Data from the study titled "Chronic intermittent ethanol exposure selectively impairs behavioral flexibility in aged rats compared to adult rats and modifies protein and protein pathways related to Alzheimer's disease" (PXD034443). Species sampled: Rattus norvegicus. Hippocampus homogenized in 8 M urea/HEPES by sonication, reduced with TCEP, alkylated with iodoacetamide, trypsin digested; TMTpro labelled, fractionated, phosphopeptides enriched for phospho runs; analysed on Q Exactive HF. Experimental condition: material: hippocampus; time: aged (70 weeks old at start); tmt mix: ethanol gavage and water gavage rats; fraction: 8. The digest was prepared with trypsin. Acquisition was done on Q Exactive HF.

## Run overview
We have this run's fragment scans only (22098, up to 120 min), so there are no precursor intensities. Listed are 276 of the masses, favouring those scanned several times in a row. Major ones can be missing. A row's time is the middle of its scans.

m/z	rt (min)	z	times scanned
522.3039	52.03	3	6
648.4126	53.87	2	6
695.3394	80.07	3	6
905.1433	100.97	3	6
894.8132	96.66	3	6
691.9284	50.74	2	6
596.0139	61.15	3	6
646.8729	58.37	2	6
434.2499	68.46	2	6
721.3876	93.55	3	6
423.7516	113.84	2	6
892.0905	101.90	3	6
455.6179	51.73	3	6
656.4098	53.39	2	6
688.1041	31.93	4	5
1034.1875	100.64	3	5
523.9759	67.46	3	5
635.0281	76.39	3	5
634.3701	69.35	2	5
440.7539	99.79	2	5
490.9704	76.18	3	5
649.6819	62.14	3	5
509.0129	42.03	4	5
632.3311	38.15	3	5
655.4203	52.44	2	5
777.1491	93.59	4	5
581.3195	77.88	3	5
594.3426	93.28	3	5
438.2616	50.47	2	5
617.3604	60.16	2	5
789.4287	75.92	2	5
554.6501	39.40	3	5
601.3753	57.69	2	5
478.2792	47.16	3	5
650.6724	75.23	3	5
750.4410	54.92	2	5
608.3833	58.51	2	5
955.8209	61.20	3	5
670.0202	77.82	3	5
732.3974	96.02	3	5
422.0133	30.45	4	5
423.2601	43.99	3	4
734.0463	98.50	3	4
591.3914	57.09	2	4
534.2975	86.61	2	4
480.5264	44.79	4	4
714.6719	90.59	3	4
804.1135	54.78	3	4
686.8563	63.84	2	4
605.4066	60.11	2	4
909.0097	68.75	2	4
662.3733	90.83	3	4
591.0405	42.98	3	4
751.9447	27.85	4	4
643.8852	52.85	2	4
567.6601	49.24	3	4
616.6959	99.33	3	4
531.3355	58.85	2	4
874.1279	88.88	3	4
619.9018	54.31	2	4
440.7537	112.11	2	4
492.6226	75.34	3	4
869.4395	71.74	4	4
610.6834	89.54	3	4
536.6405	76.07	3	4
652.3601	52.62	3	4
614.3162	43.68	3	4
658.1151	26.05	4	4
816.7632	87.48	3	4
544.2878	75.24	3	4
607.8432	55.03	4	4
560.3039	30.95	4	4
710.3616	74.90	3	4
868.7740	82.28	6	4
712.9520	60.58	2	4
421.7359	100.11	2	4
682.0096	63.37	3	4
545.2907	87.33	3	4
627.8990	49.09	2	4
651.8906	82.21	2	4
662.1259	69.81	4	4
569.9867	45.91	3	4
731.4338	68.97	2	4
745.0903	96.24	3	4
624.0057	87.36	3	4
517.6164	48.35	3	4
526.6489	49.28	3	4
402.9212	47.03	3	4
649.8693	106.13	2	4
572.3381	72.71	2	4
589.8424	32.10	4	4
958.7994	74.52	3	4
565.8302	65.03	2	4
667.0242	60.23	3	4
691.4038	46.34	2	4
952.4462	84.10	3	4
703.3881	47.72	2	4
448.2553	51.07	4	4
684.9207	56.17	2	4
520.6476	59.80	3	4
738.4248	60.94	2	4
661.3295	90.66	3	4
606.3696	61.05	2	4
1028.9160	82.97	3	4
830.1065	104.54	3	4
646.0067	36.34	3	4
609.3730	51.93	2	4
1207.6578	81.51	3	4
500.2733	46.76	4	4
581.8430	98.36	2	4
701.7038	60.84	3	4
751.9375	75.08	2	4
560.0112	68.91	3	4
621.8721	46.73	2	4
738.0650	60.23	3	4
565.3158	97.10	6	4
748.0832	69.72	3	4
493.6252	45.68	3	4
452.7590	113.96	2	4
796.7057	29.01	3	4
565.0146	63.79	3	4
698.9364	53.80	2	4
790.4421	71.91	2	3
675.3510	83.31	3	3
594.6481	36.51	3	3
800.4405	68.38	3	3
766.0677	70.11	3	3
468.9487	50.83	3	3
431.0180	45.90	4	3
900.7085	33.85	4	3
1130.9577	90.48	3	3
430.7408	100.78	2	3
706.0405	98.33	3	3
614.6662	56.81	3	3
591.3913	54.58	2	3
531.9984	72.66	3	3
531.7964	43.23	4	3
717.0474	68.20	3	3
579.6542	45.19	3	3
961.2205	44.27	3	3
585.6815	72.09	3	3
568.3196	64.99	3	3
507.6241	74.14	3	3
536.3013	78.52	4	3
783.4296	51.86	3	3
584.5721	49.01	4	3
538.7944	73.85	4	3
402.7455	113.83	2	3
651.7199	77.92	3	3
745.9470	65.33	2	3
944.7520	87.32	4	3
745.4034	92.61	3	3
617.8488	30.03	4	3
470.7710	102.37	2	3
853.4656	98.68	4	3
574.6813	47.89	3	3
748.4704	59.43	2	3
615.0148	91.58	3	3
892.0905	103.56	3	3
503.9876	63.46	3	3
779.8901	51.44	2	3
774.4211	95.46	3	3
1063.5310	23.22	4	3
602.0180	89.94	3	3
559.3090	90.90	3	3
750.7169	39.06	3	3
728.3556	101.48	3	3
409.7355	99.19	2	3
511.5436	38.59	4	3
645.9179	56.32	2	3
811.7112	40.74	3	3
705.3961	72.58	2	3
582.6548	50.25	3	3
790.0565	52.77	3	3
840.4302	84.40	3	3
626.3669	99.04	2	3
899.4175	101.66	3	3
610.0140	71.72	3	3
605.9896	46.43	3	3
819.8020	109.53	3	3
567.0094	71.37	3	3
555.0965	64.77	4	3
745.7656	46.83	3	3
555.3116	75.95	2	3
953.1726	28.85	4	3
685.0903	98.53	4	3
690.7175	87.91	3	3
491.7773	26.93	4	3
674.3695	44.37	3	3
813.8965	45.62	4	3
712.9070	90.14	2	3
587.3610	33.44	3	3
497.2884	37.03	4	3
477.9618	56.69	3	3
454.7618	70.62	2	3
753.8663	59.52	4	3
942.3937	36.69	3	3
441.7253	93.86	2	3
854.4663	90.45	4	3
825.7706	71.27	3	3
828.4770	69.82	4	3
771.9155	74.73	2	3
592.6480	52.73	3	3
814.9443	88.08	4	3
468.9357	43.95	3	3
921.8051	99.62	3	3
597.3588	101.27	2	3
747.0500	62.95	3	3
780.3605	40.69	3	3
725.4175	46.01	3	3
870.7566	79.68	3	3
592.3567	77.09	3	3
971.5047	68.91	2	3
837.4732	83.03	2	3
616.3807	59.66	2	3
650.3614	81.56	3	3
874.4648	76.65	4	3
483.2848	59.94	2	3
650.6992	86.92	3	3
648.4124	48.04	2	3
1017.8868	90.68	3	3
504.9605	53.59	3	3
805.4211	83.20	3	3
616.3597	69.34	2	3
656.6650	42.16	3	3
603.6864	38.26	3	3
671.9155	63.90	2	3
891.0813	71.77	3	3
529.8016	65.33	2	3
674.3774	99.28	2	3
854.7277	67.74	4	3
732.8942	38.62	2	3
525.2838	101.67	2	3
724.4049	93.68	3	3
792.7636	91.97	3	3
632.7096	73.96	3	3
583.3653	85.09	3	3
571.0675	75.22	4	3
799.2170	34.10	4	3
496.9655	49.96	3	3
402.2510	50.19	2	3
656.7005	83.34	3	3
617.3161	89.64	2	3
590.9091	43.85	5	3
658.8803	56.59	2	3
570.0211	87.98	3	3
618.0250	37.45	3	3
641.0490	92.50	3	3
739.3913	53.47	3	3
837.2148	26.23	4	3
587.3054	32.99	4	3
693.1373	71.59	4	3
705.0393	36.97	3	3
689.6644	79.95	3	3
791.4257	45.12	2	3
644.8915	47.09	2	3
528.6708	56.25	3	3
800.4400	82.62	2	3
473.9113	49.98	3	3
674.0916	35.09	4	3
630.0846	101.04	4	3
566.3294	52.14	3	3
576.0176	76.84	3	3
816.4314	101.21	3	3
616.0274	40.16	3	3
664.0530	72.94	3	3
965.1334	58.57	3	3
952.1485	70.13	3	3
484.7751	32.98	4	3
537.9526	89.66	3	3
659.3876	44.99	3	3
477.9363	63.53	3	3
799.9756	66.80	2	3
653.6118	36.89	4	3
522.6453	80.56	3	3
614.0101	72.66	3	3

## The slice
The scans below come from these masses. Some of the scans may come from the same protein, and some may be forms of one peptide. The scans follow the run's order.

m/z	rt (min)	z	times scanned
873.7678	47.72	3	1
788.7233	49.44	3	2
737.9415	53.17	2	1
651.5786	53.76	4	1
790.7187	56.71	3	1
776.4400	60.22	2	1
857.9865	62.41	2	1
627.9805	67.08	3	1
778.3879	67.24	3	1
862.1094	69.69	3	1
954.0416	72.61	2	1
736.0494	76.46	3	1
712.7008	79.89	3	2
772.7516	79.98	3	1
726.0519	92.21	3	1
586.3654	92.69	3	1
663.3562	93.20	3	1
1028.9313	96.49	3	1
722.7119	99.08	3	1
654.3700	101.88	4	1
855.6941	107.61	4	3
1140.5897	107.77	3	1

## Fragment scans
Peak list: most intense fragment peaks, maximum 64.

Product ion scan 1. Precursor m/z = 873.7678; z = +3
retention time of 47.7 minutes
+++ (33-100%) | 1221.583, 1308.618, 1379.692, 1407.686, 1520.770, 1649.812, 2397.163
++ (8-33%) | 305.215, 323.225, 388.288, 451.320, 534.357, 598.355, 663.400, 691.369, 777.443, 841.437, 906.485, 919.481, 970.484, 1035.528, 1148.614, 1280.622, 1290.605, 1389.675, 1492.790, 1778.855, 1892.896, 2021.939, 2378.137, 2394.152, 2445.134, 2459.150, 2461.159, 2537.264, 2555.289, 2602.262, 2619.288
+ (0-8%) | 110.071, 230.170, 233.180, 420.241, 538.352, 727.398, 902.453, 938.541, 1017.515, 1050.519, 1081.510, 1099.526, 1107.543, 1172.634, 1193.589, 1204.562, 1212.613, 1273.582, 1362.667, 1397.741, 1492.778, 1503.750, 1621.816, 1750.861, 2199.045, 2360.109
Assignments: {"305.215": "whole tag", "420.241": "b1", "451.320": "y1", "534.357": "y2-CH4SO", "598.355": "y2", "663.400": "y3-CH4SO", "691.369": "b3", "727.398": "y3", "777.443": "y4-CH4SO", "841.437": "y4", "902.453": "b5-NH3", "906.485": "y5-CH4SO", "919.481": "b5", "970.484": "y5", "1035.528": "y6-CH4SO", "1050.519": "b6", "1081.510": "y6-H2O", "1099.526": "y6", "1107.543": "b7", "1148.614": "y7-CH4SO", "1193.589": "a8", "1204.562": "b8-NH3", "1212.613": "y7", "1221.583": "b8", "1280.622": "a9", "1290.605": "b9-H2O", "1308.618": "b9", "1379.692": "a10", "1389.675": "b10-H2O", "1407.686": "b10", "1492.778": "a11", "1503.750": "b11-NH3", "1520.770": "b11", "1621.816": "a12", "1649.812": "b12", "1750.861": "a13", "1778.855": "b13", "1892.896": "b14", "2021.939": "b15", "2619.288": "precursor"}
Proposed sequence: [TMTpro]-N[Deamidated]RDVEMGNSVIEENEM[Oxidation]K[TMTpro]
Confidence: high
From: Excitatory amino acid transporter 1 (Slc1a3, P24942)

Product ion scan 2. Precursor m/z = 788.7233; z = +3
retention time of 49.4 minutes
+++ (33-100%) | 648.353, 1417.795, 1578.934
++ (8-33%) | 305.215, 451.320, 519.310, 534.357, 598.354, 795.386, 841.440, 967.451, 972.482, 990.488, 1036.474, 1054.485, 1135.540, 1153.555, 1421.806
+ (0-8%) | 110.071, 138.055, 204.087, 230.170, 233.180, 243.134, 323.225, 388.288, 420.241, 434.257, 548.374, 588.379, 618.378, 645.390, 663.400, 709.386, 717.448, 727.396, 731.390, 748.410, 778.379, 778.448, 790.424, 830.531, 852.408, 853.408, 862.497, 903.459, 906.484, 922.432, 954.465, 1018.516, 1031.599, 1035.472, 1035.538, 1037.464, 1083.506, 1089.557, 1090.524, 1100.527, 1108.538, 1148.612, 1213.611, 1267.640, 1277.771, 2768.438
Compared with scan 1, the neutral mass is about 255.13 Da lighter. The peaks in common include scan 1's y1, y2, y3 and y4. Moved by the same mass: scan 1's b6 to 795.386 (b4 here), b7 to 852.408 (b5 here).
Assignments: {"305.215": "whole tag", "420.241": "b1", "451.320": "y1", "519.310": "b2", "534.357": "y2-CH4SO", "598.354": "y2", "648.353": "b3", "663.400": "y3-CH4SO", "709.386": "y3-H2O", "727.396": "y3", "731.390": "b4-CH4SO", "795.386": "b4", "841.440": "y4", "852.408": "b5", "906.484": "y5-CH4SO", "1035.472": "b7-H2O", "1148.612": "y7-CH4SO"}
Proposed sequence: [TMTpro]-DVEM[Oxidation]GNSVIEENEM[Oxidation]K[TMTpro]
Confidence: high
From: Excitatory amino acid transporter 1 (Slc1a3, P24942)

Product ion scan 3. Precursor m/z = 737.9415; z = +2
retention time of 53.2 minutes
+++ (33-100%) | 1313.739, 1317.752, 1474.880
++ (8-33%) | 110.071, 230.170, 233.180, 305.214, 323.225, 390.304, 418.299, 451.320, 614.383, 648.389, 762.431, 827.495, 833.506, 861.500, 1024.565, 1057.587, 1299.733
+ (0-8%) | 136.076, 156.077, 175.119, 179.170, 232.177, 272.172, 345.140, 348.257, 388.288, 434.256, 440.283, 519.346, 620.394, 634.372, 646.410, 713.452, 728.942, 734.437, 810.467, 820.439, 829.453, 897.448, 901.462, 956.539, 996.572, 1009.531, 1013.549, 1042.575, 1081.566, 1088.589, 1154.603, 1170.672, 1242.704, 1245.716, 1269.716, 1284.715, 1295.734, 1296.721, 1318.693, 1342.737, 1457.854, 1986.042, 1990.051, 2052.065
Assignments: {"136.076": "Imm-Y", "305.214": "whole tag", "345.140": "int. TEN", "390.304": "a1", "418.299": "b1", "451.320": "y1", "519.346": "b2", "614.383": "y2", "620.394": "a3", "648.389": "b3", "713.452": "y3", "728.942": "precursor-H2O++", "734.437": "a4", "762.431": "b4", "810.467": "y4-NH3", "827.495": "y4", "833.506": "a5", "861.500": "b5", "956.539": "y5", "996.572": "a6", "1024.565": "b6", "1057.587": "y6", "1474.880": "precursor"}
Proposed sequence: [TMTpro]-LTENVYK[TMTpro]
Confidence: high
From: BAR/IMD domain-containing adapter protein 2 (Baiap2, Q6GMN2)

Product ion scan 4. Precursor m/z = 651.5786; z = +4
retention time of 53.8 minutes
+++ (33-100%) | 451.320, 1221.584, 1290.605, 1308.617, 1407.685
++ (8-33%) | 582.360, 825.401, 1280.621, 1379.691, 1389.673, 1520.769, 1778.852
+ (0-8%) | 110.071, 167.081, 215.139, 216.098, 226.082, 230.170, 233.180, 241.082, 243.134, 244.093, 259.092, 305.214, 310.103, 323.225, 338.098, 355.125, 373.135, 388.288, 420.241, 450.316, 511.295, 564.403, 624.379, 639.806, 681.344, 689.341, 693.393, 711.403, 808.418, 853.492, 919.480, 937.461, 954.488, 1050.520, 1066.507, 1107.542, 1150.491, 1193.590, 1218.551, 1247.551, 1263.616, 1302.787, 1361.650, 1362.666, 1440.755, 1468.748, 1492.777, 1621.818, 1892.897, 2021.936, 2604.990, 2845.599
Relative to scan 1, the neutral mass is about 16.00 Da lighter. Recurring here: that scan's b8, b9, b10, b11, b13, b14, b15 and y1. Moved by the same mass: that scan's y2 to 582.360, y3 to 711.403, y5 to 954.488.
Assignments: {"215.139": "int. IE-CO", "216.098": "int. EN-CO", "226.082": "int. EN-H2O", "241.082": "int. EE-H2O", "243.134": "int. IE", "244.093": "int. EN", "259.092": "int. EE", "305.214": "whole tag", "355.125": "int. EEN-H2O", "373.135": "int. EEN", "420.241": "b1", "451.320": "y1", "582.360": "y2", "693.393": "y3-H2O", "711.403": "y3", "808.418": "y4-NH3", "919.480": "b5", "937.461": "y5-NH3", "954.488": "y5", "1050.520": "b6", "1066.507": "y6-NH3", "1107.542": "b7", "1193.590": "a8", "1221.584": "b8", "1280.621": "a9", "1290.605": "b9-H2O", "1308.617": "b9", "1379.691": "a10", "1389.673": "b10-H2O", "1407.685": "b10", "1492.777": "a11", "1520.769": "b11", "1778.852": "b13", "1892.897": "b14", "2021.936": "b15"}
Proposed sequence: [TMTpro]-N[Deamidated]RDVEMGNSVIEENEMK[TMTpro]
Confidence: high
From: Excitatory amino acid transporter 1 (Slc1a3, P24942)

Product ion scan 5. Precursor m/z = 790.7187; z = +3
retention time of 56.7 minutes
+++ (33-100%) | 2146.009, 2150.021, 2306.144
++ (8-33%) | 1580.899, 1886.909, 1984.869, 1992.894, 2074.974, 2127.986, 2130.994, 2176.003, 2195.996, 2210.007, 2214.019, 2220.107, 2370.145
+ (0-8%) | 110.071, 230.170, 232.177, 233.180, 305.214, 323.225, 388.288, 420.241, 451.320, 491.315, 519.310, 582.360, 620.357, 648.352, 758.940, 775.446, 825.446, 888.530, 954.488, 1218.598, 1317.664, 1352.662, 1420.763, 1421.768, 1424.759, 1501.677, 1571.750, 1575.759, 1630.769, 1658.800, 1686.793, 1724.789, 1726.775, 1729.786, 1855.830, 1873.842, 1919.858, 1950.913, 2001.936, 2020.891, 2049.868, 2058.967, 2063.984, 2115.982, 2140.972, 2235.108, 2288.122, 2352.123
Assignments: {"305.214": "whole tag", "420.241": "b1", "451.320": "y1", "491.315": "a2", "519.310": "b2", "582.360": "y2", "620.357": "a3", "648.352": "b3", "825.446": "y4", "954.488": "y5", "1218.598": "y7", "1317.664": "y8", "1352.662": "b10-CH4SO", "1575.759": "y11", "1658.800": "y12-CH4SO", "1724.789": "b13-CH4SO", "1855.830": "b14-CH4SO", "1886.909": "y14-CH4SO", "1950.913": "y14", "2370.145": "precursor"}
Proposed sequence: [TMTpro]-DVEM[Oxidation]GNSVIEENEMK[TMTpro], carrying a sodium ion in place of a proton (+21.982 Da) at an undetermined site
Confidence: low
From: Excitatory amino acid transporter 1 (Slc1a3, P24942), if the peptide is right

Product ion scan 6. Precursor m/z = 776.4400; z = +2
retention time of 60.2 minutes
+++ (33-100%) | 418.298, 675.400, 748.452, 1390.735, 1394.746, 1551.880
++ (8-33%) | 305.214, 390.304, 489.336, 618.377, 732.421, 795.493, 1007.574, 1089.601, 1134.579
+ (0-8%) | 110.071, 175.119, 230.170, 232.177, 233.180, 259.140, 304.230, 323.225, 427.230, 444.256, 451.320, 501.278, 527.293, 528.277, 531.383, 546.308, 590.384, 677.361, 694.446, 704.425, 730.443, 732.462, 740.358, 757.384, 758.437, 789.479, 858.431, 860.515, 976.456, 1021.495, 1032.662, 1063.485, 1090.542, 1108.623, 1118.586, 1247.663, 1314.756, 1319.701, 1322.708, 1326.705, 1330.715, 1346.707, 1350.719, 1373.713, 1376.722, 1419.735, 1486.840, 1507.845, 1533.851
Assignments: {"175.119": "y1", "259.140": "y2-NH3", "305.214": "whole tag", "390.304": "a1", "418.298": "b1", "427.230": "y4-NH3", "444.256": "y4", "527.293": "y5-H2O", "528.277": "y5-NH3", "531.383": "b2", "694.446": "b3", "740.358": "y7-NH3", "757.384": "y7", "795.493": "b4", "858.431": "y8", "1007.574": "b6", "1021.495": "y9", "1108.623": "b7", "1134.579": "y10", "1551.880": "precursor"}
Proposed sequence: [TMTpro]-ILYTPDTPATR
Confidence: high
From: P-type phospholipid transporter (Abca1, A0A8I5ZLK5)

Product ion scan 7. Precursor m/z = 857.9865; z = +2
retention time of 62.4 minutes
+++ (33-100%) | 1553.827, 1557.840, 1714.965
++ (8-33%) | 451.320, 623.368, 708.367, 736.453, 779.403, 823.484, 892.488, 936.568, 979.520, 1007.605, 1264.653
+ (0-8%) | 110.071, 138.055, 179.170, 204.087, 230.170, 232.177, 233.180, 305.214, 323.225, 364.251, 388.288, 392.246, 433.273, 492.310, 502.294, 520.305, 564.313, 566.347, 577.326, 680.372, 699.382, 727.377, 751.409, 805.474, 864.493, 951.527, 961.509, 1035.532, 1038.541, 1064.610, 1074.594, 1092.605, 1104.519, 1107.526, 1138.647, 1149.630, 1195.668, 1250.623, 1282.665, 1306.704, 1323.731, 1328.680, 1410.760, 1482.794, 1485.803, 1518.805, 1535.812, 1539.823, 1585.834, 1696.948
Assignments: {"305.214": "whole tag", "364.251": "a1", "392.246": "b1", "451.320": "y1", "492.310": "a2", "502.294": "b2-H2O", "520.305": "b2", "566.347": "y2", "577.326": "b3", "623.368": "y3", "680.372": "a4", "708.367": "b4", "736.453": "y4", "751.409": "a5", "779.403": "b5", "805.474": "y5-H2O", "823.484": "y5", "864.493": "a6", "892.488": "b6", "936.568": "y6", "951.527": "a7", "961.509": "b7-H2O", "979.520": "b7", "1007.605": "y7", "1064.610": "a8", "1074.594": "b8-H2O", "1092.605": "b8", "1138.647": "y8", "1149.630": "b9", "1195.668": "y9", "1264.653": "b10", "1306.704": "y10-NH3", "1323.731": "y10", "1714.965": "precursor"}
Proposed sequence: [TMTpro]-SQGMALSLGDK[TMTpro]
Confidence: high
From: Coatomer subunit beta (Copb1, P23514)

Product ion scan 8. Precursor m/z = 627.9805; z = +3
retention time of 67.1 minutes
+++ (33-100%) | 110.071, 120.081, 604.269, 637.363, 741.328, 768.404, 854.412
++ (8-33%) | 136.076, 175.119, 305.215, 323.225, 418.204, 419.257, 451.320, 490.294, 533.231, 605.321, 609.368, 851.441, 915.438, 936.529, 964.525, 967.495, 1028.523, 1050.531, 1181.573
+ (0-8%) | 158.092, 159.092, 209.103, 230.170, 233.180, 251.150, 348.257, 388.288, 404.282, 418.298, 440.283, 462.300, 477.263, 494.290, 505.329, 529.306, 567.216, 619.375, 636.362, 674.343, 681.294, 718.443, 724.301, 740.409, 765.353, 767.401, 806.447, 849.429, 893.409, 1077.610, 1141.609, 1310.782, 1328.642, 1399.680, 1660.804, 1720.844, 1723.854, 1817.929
Assignments: {"110.071": "Imm-H", "120.081": "Imm-F", "158.092": "y1-NH3", "175.119": "y1", "209.103": "int. HA", "251.150": "int. IH", "305.215": "whole tag", "418.204": "y3", "419.257": "b1", "462.300": "a2", "490.294": "b2", "533.231": "y4", "604.269": "y5", "609.368": "a3", "637.363": "b3", "724.301": "y6-NH3", "740.409": "a4", "741.328": "y6", "768.404": "b4", "851.441": "b5-CH4SO", "854.412": "y7", "915.438": "b5", "964.525": "b6-CH4SO", "967.495": "y8", "1028.523": "b6", "1050.531": "y9-CH4SO", "1077.610": "b7-CH4SO", "1141.609": "b7", "1181.573": "y10-CH4SO", "1328.642": "y11-CH4SO", "1399.680": "y12-CH4SO"}
Proposed sequence: [TMTpro]-NAFMM[Oxidation]LIHADQDR
Confidence: high
From: Coatomer subunit beta (Copb1, P23514)

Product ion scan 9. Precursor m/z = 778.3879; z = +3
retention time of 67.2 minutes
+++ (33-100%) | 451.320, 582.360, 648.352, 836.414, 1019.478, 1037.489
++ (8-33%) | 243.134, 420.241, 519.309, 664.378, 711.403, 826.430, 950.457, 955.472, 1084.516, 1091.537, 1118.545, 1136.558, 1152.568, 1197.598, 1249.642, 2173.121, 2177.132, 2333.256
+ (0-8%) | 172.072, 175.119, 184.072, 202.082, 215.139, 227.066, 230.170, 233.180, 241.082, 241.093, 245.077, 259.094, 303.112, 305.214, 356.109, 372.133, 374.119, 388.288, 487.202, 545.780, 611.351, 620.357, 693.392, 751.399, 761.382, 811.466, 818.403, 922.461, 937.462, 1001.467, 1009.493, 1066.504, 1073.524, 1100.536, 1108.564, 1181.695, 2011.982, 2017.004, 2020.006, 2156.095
Relative to scan 4, this peptide measures about 270.14 Da lighter. Shared peaks include scan 4's y1, y2 and y3.
Assignments: {"172.072": "int. GN", "184.072": "int. NS-H2O", "202.082": "int. NS", "215.139": "int. IE-CO", "227.066": "int. EN[Deamidated]-H2O", "241.082": "int. EE-H2O", "243.134": "int. IE", "245.077": "int. EN[Deamidated]", "259.094": "int. EE", "303.112": "int. MGN", "305.214": "whole tag", "356.109": "int. EEN[Deamidated]-H2O", "374.119": "int. EEN[Deamidated]", "420.241": "b1", "451.320": "y1", "487.202": "int. IEEN[Deamidated]", "519.309": "b2", "582.360": "y2", "620.357": "a3", "648.352": "b3", "693.392": "y3-H2O", "711.403": "y3", "761.382": "b4-H2O", "818.403": "b5-H2O", "826.430": "y4", "836.414": "b5", "922.461": "a6", "937.462": "y5-H2O", "950.457": "b6", "955.472": "y5", "1009.493": "a7", "1019.478": "b7-H2O", "1037.489": "b7", "1066.504": "y6-H2O", "1084.516": "y6", "1108.564": "a8", "1118.545": "b8-H2O", "1136.558": "b8", "1197.598": "y7", "1249.642": "b9"}
Proposed sequence: [TMTpro]-DVEMGNSVIEEN[Deamidated]EMK[TMTpro]
Confidence: high
From: Excitatory amino acid transporter 1 (Slc1a3, P24942)

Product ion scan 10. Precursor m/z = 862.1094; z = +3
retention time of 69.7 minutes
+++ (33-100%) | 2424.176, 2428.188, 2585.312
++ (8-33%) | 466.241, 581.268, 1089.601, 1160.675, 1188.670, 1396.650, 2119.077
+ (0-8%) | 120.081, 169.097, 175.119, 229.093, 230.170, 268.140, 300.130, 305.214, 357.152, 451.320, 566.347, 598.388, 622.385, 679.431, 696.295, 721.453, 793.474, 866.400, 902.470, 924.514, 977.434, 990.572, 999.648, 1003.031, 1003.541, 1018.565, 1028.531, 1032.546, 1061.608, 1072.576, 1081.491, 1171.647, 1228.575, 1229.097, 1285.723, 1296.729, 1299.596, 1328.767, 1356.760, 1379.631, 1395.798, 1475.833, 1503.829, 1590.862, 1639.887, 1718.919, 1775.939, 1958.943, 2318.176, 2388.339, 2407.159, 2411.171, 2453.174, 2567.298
Assignments: {"120.081": "Imm-F", "175.119": "y1", "305.214": "whole tag", "466.241": "y4", "581.268": "y5", "696.295": "y6", "866.400": "y8", "902.470": "b5-NH3", "977.434": "y9-NH3", "990.572": "a6", "1018.565": "b6", "1061.608": "a7", "1072.576": "b7-NH3", "1081.491": "y10", "1089.601": "b7", "1160.675": "a8", "1171.647": "b8-NH3", "1188.670": "b8", "1285.723": "b9", "1299.596": "y12", "1328.767": "a10", "1356.760": "b10", "1379.631": "y13-NH3", "1396.650": "y13", "1475.833": "a11", "1503.829": "b11", "1590.862": "b12", "1718.919": "b13", "1775.939": "b14", "2119.077": "b17"}
Proposed sequence: [TMTpro]-Q[Ammonia-loss]RPYSVAVPAFSQGLDDYGAR
Confidence: medium
From: BAR/IMD domain-containing adapter protein 2 (Baiap2, Q6GMN2), if the peptide is right

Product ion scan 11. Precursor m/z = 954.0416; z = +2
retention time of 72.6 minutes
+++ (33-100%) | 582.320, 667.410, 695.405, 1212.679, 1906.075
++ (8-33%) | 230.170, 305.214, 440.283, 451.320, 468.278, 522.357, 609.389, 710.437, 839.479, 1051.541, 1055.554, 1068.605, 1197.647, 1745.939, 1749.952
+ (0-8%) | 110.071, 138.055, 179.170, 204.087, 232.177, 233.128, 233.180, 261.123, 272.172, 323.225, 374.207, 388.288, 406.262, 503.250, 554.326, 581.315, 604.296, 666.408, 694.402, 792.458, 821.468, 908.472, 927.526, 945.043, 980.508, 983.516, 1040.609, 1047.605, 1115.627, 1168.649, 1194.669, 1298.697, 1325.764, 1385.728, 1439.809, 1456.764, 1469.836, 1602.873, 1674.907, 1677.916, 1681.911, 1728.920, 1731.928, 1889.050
Assignments: {"233.128": "int. PY-CO", "261.123": "int. PY", "305.214": "whole tag", "374.207": "int. IPY", "440.283": "a1", "451.320": "y1", "468.278": "b1", "503.250": "int. PYIE", "522.357": "y2", "554.326": "a2", "582.320": "b2", "604.296": "int. PYIET", "609.389": "y3", "667.410": "a3", "695.405": "b3", "710.437": "y4", "792.458": "b4", "821.468": "y5-H2O", "839.479": "y5", "945.043": "precursor-H2O++", "1040.609": "a6", "1068.605": "b6", "1115.627": "y7", "1194.669": "y8-H2O", "1197.647": "b7", "1212.679": "y8", "1298.697": "b8", "1325.764": "y9", "1385.728": "b9", "1439.809": "y10", "1456.764": "b10"}
Proposed sequence: [TMTpro]-YNIPYIETSAK[TMTpro]
Confidence: high
From: Ras-related protein M-Ras (Mras, P97538)

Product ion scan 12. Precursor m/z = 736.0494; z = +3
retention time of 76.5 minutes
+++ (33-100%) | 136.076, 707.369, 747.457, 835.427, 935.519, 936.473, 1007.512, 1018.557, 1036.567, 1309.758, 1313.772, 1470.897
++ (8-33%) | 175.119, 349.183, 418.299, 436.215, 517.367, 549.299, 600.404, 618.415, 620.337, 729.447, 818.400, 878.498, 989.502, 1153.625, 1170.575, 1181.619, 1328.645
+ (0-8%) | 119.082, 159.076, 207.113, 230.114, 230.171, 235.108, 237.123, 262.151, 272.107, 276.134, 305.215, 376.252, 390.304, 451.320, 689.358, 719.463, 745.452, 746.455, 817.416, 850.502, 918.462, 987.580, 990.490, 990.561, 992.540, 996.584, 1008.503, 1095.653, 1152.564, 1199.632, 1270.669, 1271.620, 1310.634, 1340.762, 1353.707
Assignments: {"136.076": "Imm-Y", "159.076": "int. GT", "175.119": "y1", "207.113": "int. YA-CO", "230.114": "int. TQ", "235.108": "int. YA", "262.151": "y2", "305.215": "whole tag", "349.183": "y3", "390.304": "a1", "418.299": "b1", "436.215": "y4", "517.367": "b2", "549.299": "y5", "600.404": "b3-H2O", "618.415": "b3", "620.337": "y6", "689.358": "y7-H2O", "707.369": "y7", "719.463": "a4", "729.447": "b4-H2O", "747.457": "b4", "817.416": "y8-H2O", "818.400": "y8-NH3", "835.427": "y8", "850.502": "a5", "878.498": "b5", "918.462": "y9-H2O", "935.519": "b6", "936.473": "y9", "989.502": "y10-H2O", "990.490": "y10-NH3", "1007.512": "y10", "1018.557": "b7-H2O", "1036.567": "b7", "1152.564": "y11-H2O", "1170.575": "y11", "1181.619": "b8-H2O", "1199.632": "b8", "1270.669": "b9", "1271.620": "y12", "1310.634": "y13-H2O", "1328.645": "y13", "1353.707": "b10-H2O"}
Proposed sequence: [TMTpro]-LVTEMGTYATQSALSSSR
Confidence: high
From: Coatomer subunit beta (Copb1, P23514)

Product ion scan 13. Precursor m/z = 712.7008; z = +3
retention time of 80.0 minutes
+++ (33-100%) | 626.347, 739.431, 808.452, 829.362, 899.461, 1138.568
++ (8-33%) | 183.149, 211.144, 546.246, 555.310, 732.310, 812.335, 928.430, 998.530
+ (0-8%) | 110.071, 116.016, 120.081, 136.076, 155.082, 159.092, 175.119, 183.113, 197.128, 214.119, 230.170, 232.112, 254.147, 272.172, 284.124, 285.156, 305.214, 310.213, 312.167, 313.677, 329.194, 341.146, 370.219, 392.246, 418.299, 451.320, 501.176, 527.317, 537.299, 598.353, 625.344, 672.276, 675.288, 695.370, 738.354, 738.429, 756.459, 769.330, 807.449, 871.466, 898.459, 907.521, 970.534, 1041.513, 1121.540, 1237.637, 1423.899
Assignments: {"136.076": "Imm-Y", "155.082": "int. PG", "175.119": "y1", "183.149": "int. PL-CO", "197.128": "int. VP", "211.144": "int. PL", "272.172": "y2", "284.124": "int. PGE", "305.214": "whole tag", "310.213": "int. VPL", "312.167": "y3-NH3", "329.194": "y3", "341.146": "int. PGEG", "392.246": "b1", "501.176": "int. PGEGC[Carbamidomethyl]", "527.317": "a2", "537.299": "b2-H2O", "546.246": "y5", "555.310": "b2", "598.353": "a3", "626.347": "b3", "675.288": "y6", "732.310": "y7", "739.431": "b4", "812.335": "y8-NH3", "829.362": "y8", "871.466": "a5", "899.461": "b5", "928.430": "y9", "970.534": "a6", "998.530": "b6", "1041.513": "y10", "1121.540": "y11-NH3", "1138.568": "y11", "1237.637": "y12"}
Proposed sequence: [TMTpro]-SYALC[Carbamidomethyl]VPLVPGEGC[Carbamidomethyl]GPR
Confidence: high
From: UMP-CMP kinase 2, mitochondrial (Cmpk2, D3ZC63)

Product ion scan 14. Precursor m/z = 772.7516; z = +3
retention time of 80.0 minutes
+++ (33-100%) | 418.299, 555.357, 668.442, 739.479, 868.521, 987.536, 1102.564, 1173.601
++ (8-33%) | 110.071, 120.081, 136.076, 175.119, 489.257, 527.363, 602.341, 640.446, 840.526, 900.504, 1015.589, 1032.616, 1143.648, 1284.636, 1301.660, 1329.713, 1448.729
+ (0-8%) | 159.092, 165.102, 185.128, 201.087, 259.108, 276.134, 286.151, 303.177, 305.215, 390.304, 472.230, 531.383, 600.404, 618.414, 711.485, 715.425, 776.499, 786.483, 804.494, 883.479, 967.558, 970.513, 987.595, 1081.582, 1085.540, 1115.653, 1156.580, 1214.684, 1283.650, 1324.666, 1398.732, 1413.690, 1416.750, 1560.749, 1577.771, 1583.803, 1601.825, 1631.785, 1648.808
Assignments: {"110.071": "Imm-H", "120.081": "Imm-F", "159.092": "Imm-W", "175.119": "y1", "185.128": "int. LA", "201.087": "int. AE", "276.134": "int. FQ", "286.151": "y2-NH3", "303.177": "y2", "305.215": "whole tag", "390.304": "a1", "418.299": "b1", "472.230": "y3-NH3", "489.257": "y3", "527.363": "a2", "555.357": "b2", "602.341": "y4", "640.446": "a3", "668.442": "b3", "711.485": "a4", "715.425": "y5", "739.479": "b4", "840.526": "a5", "868.521": "b5", "883.479": "y7-NH3", "900.504": "y7", "970.513": "y8-NH3", "987.536": "y8", "987.595": "a6", "1015.589": "b6", "1085.540": "y9-NH3", "1102.564": "y9", "1115.653": "a7", "1143.648": "b7", "1156.580": "y10-NH3", "1173.601": "y10", "1214.684": "b8", "1283.650": "y11-H2O", "1284.636": "y11-NH3", "1301.660": "y11", "1329.713": "b9", "1398.732": "b10-H2O", "1416.750": "b10", "1448.729": "y12", "1560.749": "y13-NH3", "1577.771": "y13", "1583.803": "b12-H2O", "1601.825": "b12", "1631.785": "y14-NH3", "1648.808": "y14"}
Proposed sequence: [TMTpro]-LHLAEFQADSQGLLWQR
Confidence: high
From: UMP-CMP kinase 2, mitochondrial (Cmpk2, D3ZC63)

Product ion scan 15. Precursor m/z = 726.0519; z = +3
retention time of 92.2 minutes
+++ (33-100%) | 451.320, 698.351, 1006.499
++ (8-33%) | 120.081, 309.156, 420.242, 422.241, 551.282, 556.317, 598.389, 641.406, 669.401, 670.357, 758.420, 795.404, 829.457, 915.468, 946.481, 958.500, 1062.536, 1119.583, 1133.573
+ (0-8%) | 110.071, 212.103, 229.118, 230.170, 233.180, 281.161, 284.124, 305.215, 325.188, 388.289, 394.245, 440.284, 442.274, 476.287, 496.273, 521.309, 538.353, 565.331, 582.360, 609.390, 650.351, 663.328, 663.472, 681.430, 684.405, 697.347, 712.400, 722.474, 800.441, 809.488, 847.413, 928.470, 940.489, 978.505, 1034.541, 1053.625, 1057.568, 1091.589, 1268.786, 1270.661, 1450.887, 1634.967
Assignments: {"120.081": "Imm-F", "212.103": "int. PN", "229.118": "int. VE", "305.215": "whole tag", "309.156": "int. PPN", "325.188": "int. PNL", "420.242": "b1", "422.241": "int. PPNL", "451.320": "y1", "521.309": "int. PPNLV", "551.282": "b2", "598.389": "y2", "650.351": "int. PPNLVE", "670.357": "a3", "698.351": "b3", "758.420": "y3", "795.404": "b4", "829.457": "y4", "940.489": "y5-H2O", "958.500": "y5", "978.505": "a6", "1006.499": "b6", "1057.568": "y6", "1091.589": "a7", "1119.583": "b7"}
Proposed sequence: [TMTpro]-N[Deamidated]MFPPNLVEAC[Carbamidomethyl]FK[TMTpro]
Confidence: high
From: Excitatory amino acid transporter 1 (Slc1a3, P24942) (or a close relative)

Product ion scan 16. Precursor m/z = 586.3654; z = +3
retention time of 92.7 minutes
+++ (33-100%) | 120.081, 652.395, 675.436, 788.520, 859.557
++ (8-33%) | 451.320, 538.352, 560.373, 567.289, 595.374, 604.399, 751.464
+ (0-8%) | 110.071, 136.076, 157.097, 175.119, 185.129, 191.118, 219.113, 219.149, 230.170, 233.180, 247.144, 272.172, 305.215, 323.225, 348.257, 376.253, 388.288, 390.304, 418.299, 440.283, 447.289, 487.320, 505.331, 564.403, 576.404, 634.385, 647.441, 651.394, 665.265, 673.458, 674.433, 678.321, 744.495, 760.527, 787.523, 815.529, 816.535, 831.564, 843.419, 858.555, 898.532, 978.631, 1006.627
Assignments: {"120.081": "Imm-F", "157.097": "int. VG", "185.129": "int. AL", "191.118": "int. AF-CO", "219.113": "int. AF", "219.149": "int. FV-CO", "247.144": "int. FV", "305.215": "whole tag", "390.304": "a1", "418.299": "b1", "451.320": "y1", "487.320": "b2-H2O", "505.331": "b2", "538.352": "y2", "576.404": "a3", "595.374": "y3", "604.399": "b3", "634.385": "y4-H2O", "647.441": "a4", "652.395": "y4", "675.436": "b4", "751.464": "y5", "760.527": "a5", "788.520": "b5", "831.564": "a6", "859.557": "b6", "898.532": "y6", "978.631": "a7", "1006.627": "b7"}
Proposed sequence: [TMTpro]-LSVALAFVGGSK[TMTpro]
Confidence: high
From: P-type phospholipid transporter (Abca1, A0A8I5ZLK5)

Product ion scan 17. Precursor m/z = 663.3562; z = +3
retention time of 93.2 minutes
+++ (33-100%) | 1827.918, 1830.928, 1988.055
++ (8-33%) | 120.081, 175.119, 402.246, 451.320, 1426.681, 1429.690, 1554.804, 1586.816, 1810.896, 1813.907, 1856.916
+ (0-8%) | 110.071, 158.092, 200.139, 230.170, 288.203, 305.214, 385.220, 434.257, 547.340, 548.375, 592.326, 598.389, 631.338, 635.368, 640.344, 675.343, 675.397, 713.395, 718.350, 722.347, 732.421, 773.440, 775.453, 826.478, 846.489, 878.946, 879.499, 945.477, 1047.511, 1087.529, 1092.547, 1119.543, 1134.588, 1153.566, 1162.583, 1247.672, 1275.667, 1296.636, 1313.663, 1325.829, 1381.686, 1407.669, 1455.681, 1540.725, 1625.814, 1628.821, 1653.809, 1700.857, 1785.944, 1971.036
Assignments: no assignments
Proposed sequence: no confident match

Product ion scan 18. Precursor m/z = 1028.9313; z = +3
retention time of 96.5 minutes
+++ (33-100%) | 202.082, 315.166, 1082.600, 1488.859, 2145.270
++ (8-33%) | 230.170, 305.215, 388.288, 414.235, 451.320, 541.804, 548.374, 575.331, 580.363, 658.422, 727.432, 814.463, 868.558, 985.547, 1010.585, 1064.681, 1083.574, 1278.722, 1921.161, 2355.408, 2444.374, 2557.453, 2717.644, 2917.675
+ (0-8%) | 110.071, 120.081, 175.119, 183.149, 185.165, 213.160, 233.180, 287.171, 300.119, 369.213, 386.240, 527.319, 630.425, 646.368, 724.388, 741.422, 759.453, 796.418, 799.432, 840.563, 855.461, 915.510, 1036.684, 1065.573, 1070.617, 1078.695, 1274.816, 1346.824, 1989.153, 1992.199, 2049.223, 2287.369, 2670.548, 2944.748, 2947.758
Assignments: {"120.081": "Imm-F", "175.119": "y1", "202.082": "b2", "287.171": "a3", "300.119": "int. SDP", "305.215": "whole tag", "315.166": "b3", "386.240": "a4", "414.235": "b4", "527.319": "b5", "541.804": "y10++", "575.331": "y5", "646.368": "y6", "658.422": "int. PGAK[TMTpro]", "759.453": "y7", "868.558": "int. PIPGAK[TMTpro]", "985.547": "y9", "1065.573": "y10-NH3", "1082.600": "y10", "1278.722": "y12", "1488.859": "y14", "1921.161": "y15", "1992.199": "y16", "2049.223": "y17"}
Proposed sequence: SNLVISDPIPGAK[TMTpro]PLPVPPELAPFVGR
Confidence: high
From: BAR/IMD domain-containing adapter protein 2 (Baiap2, Q6GMN2)

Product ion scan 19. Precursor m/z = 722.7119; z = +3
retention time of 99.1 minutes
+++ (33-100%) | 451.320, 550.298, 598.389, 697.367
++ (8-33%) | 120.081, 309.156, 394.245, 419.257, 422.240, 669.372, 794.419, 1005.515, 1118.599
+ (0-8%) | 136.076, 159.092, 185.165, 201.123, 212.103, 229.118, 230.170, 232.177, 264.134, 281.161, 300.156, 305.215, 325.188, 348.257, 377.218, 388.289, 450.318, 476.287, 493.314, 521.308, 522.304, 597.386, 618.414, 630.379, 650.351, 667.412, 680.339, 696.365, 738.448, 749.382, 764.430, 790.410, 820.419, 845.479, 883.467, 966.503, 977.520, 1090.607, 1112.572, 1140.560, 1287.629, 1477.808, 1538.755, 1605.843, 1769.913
Assignments: {"120.081": "Imm-F", "201.123": "int. VE-CO", "212.103": "int. PN", "229.118": "int. VE", "300.156": "int. VEA", "305.215": "whole tag", "309.156": "int. PPN", "325.188": "int. PNL", "419.257": "b1", "422.240": "int. PPNL", "451.320": "y1", "521.308": "int. PPNLV", "522.304": "a2", "550.298": "b2", "598.389": "y2", "650.351": "int. PPNLVE", "669.372": "a3", "680.339": "b3-NH3", "697.367": "b3", "749.382": "y3", "794.419": "b4", "820.419": "y4", "977.520": "a6", "1005.515": "b6", "1090.607": "a7", "1118.599": "b7"}
Proposed sequence: [TMTpro]-NMFPPNLVEAC[Trioxidation]FK[TMTpro]
Confidence: fairly high
From: Excitatory amino acid transporter 1 (Slc1a3, P24942) (or a close relative)

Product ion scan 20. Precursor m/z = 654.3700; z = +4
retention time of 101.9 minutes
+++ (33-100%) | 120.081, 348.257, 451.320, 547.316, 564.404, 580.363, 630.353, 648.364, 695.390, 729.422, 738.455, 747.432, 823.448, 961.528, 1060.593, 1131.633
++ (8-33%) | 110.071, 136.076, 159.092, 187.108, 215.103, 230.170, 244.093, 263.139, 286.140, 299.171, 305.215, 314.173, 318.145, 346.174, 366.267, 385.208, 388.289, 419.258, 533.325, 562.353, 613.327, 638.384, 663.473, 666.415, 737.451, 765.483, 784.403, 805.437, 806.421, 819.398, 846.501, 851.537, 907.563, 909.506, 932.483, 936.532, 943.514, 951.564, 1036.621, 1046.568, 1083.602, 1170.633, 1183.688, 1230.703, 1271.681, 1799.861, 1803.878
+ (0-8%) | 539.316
Assignments: {"120.081": "Imm-F", "187.108": "int. VD-CO", "215.103": "int. VD", "244.093": "int. QD", "286.140": "int. DVA", "305.215": "whole tag", "314.173": "int. VVD", "385.208": "int. VDVA", "419.258": "b1", "451.320": "y1", "547.316": "b2", "562.353": "y2-H2O", "580.363": "y2", "630.353": "b3-H2O", "648.364": "b3", "695.390": "y3", "729.422": "b4-H2O", "747.432": "b4", "805.437": "y4-H2O", "806.421": "y4-NH3", "823.448": "y4", "846.501": "b5", "936.532": "y5", "943.514": "b6-H2O", "961.528": "b6", "1060.593": "b7", "1083.602": "y6", "1131.633": "b8", "1170.633": "y7", "1230.703": "b9", "1271.681": "y8"}
Proposed sequence: [TMTpro]-NQTVVDVAVLTSFLQDEK[TMTpro]
Confidence: high
From: P-type phospholipid transporter (Abca1, A0A8I5ZLK5)

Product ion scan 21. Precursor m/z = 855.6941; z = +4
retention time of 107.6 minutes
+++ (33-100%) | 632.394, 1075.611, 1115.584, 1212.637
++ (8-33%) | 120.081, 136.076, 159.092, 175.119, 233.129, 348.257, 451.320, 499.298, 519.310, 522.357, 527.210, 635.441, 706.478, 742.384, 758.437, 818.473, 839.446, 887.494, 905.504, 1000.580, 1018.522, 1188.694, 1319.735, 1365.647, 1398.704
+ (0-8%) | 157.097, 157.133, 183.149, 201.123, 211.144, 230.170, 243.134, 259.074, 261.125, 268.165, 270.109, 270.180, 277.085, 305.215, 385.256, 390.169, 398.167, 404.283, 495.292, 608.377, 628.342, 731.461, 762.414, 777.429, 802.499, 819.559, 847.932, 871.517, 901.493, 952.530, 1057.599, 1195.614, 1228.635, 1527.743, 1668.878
Assignments: {"136.076": "Imm-Y", "159.092": "Imm-W", "175.119": "y1", "183.149": "int. PL-CO", "201.123": "int. SL", "211.144": "int. PL", "243.134": "int. IE", "259.074": "int. EM[Oxidation]-H2O", "261.125": "int. M[Oxidation]I", "277.085": "int. EM[Oxidation]", "305.215": "whole tag", "385.256": "y3", "390.169": "int. IEM[Oxidation]", "404.283": "b1", "499.298": "y4", "519.310": "b2", "628.342": "y5", "632.394": "b3", "742.384": "y6", "818.473": "b4", "887.494": "b5-H2O", "905.504": "b5", "1000.580": "b6-H2O", "1057.599": "b7-H2O", "1075.611": "b7", "1115.584": "y9", "1188.694": "b8", "1195.614": "y10-NH3", "1212.637": "y10", "1319.735": "b9", "1398.704": "y12", "1527.743": "y13"}
Proposed sequence: [TMTpro]-VDIWSLGIMAIEM[Oxidation]IEGEPPYLNENPLR
Confidence: fairly high
Alternative assignments: [TMTpro]-VDIWSLGIM[Oxidation]AIEMIEGEPPYLNENPLR (very low)
The peaks do not settle the modification site.
From: Serine/threonine-protein kinase PAK 1 (Pak1, P35465)

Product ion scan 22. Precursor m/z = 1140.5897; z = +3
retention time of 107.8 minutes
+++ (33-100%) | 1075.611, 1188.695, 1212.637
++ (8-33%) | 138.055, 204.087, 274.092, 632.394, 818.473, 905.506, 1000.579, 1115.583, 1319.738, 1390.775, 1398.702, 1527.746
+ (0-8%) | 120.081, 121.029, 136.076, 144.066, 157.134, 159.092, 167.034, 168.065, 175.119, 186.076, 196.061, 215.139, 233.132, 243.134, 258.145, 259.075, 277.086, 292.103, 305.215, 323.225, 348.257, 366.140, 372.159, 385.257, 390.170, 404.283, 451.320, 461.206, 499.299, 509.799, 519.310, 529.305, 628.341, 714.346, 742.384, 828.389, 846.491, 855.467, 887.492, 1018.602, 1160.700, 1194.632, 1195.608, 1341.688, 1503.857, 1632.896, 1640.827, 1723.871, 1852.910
Same neutral mass as scan 21, at another charge and at about the same time. Shared peaks include that scan's y3, y4, y5, y6, y9, y10, y12 and y13.
Assignments: {"136.076": "Imm-Y", "159.092": "Imm-W", "175.119": "y1", "215.139": "int. IE-CO", "243.134": "int. IE", "258.145": "int. SLG", "259.075": "int. EM[Oxidation]-H2O", "277.086": "int. EM[Oxidation]", "305.215": "whole tag", "372.159": "int. IEM[Oxidation]-H2O", "385.257": "y3", "390.170": "int. IEM[Oxidation]", "404.283": "b1", "461.206": "int. AIEM[Oxidation]", "499.299": "y4", "519.310": "b2", "628.341": "y5", "632.394": "b3", "714.346": "int. PPYLNE", "742.384": "y6", "818.473": "b4", "855.467": "y7", "887.492": "b5-H2O", "905.506": "b5", "1000.579": "b6-H2O", "1075.611": "b7", "1115.583": "y9", "1160.700": "a8", "1188.695": "b8", "1194.632": "y10-H2O", "1195.608": "y10-NH3", "1212.637": "y10", "1319.738": "b9", "1341.688": "y11", "1390.775": "b10", "1398.702": "y12", "1503.857": "b11", "1527.746": "y13", "1632.896": "b12", "1640.827": "y14", "1723.871": "y15-CH4SO", "1852.910": "y16-CH4SO"}
Proposed sequence: [TMTpro]-VDIWSLGIMAIEM[Oxidation]IEGEPPYLNENPLR
Confidence: high
From: Serine/threonine-protein kinase PAK 1 (Pak1, P35465)

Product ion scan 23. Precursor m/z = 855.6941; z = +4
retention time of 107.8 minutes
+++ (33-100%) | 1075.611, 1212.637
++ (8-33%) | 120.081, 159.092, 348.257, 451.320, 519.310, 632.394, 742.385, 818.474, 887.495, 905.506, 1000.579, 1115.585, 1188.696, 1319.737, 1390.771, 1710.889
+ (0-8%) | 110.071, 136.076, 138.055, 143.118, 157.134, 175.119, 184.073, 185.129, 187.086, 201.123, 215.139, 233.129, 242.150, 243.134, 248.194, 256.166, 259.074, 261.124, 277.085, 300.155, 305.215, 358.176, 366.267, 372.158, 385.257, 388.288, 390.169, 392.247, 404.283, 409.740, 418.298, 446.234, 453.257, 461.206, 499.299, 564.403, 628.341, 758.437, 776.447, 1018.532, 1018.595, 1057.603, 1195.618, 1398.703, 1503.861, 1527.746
The same precursor as scan 21 and at about the same time. Shared peaks include scan 21's y3, y4, y5, y6, y9, y10, y12 and y13.
Assignments: {"136.076": "Imm-Y", "157.134": "int. AI-CO", "159.092": "Imm-W", "175.119": "y1", "185.129": "int. AI", "201.123": "int. SL", "215.139": "int. IE-CO", "233.129": "int. PY-CO", "243.134": "int. IE", "259.074": "int. EM[Oxidation]-H2O", "261.124": "int. PY", "277.085": "int. EM[Oxidation]", "300.155": "int. IEG", "305.215": "whole tag", "358.176": "int. PPY", "372.158": "int. IEM[Oxidation]-H2O", "385.257": "y3", "390.169": "int. IEM[Oxidation]", "404.283": "b1", "461.206": "int. AIEM[Oxidation]", "499.299": "y4", "519.310": "b2", "628.341": "y5", "632.394": "b3", "742.385": "y6", "818.474": "b4", "887.495": "b5-H2O", "905.506": "b5", "1000.579": "b6-H2O", "1018.532": "y8", "1018.595": "b6", "1057.603": "b7-H2O", "1075.611": "b7", "1115.585": "y9", "1188.696": "b8", "1195.618": "y10-NH3", "1212.637": "y10", "1319.737": "b9", "1390.771": "b10", "1398.703": "y12", "1503.861": "b11", "1527.746": "y13"}
Proposed sequence: [TMTpro]-VDIWSLGIMAIEM[Oxidation]IEGEPPYLNENPLR
Confidence: high
From: Serine/threonine-protein kinase PAK 1 (Pak1, P35465)

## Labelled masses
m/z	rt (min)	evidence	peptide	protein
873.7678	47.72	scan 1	[TMTpro]-N[Deamidated]RDVEMGNSVIEENEM[Oxidation]K[TMTpro]	Slc1a3
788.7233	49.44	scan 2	[TMTpro]-DVEM[Oxidation]GNSVIEENEM[Oxidation]K[TMTpro]	Slc1a3
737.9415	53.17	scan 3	[TMTpro]-LTENVYK[TMTpro]	Baiap2
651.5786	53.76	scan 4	[TMTpro]-N[Deamidated]RDVEMGNSVIEENEMK[TMTpro]	Slc1a3
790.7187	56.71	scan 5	[TMTpro]-DVEM[Oxidation]GNSVIEENEMK[TMTpro] with a sodium ion in place of a proton (+21.982 Da); the site is not settled (only a guess)	Slc1a3, if the peptide is right
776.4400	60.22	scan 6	[TMTpro]-ILYTPDTPATR	Abca1
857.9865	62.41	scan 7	[TMTpro]-SQGMALSLGDK[TMTpro]	Copb1
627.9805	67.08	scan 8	[TMTpro]-NAFMM[Oxidation]LIHADQDR	Copb1
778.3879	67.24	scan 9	[TMTpro]-DVEMGNSVIEEN[Deamidated]EMK[TMTpro]	Slc1a3
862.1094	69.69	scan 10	[TMTpro]-Q[Ammonia-loss]RPYSVAVPAFSQGLDDYGAR (uncertain)	Baiap2, if the peptide is right
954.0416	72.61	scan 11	[TMTpro]-YNIPYIETSAK[TMTpro]	Mras
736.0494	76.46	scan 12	[TMTpro]-LVTEMGTYATQSALSSSR	Copb1
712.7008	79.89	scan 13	[TMTpro]-SYALC[Carbamidomethyl]VPLVPGEGC[Carbamidomethyl]GPR	Cmpk2
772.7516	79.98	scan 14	[TMTpro]-LHLAEFQADSQGLLWQR	Cmpk2
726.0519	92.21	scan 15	[TMTpro]-N[Deamidated]MFPPNLVEAC[Carbamidomethyl]FK[TMTpro]	Slc1a3 (or a close relative)
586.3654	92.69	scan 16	[TMTpro]-LSVALAFVGGSK[TMTpro]	Abca1
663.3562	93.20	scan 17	unknown	-
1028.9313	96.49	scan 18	SNLVISDPIPGAK[TMTpro]PLPVPPELAPFVGR	Baiap2
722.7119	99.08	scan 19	[TMTpro]-NMFPPNLVEAC[Trioxidation]FK[TMTpro]	Slc1a3 (or a close relative)
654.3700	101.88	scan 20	[TMTpro]-NQTVVDVAVLTSFLQDEK[TMTpro]	Abca1
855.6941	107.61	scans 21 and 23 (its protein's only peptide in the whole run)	[TMTpro]-VDIWSLGIMAIEM[Oxidation]IEGEPPYLNENPLR	Pak1 (rests on one peptide)
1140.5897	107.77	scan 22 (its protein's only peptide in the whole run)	[TMTpro]-VDIWSLGIMAIEM[Oxidation]IEGEPPYLNENPLR	Pak1 (rests on one peptide)

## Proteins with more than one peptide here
- Scans 1, 2, 4, 9, 15 and 19: 3 peptides of Excitatory amino acid transporter 1 (Slc1a3, P24942). These scans cover residues 176-188 and 504-520 of its 543 residues. 1 of the peptides could also come from a close relative. Scan 5 may belong here too.
- Scans 3 and 18: 2 peptides of BAR/IMD domain-containing adapter protein 2 (Baiap2, Q6GMN2). These scans cover residues 12-18 and 264-290 of its 535 residues. Scan 10 may belong here too.
- Scans 6, 16 and 20: 3 peptides of P-type phospholipid transporter (Abca1, A0A8I5ZLK5). These scans cover residues 383-393, 1041-1052 and 2240-2257 of its 2263 residues.
- Scans 7, 8 and 12: 3 peptides of Coatomer subunit beta (Copb1, P23514). These scans cover residues 192-204, 514-531 and 933-943 of its 953 residues.
- Scans 13 and 14: 2 peptides of UMP-CMP kinase 2, mitochondrial (Cmpk2, D3ZC63). These scans cover residues 72-88 and 159-175 of its 447 residues.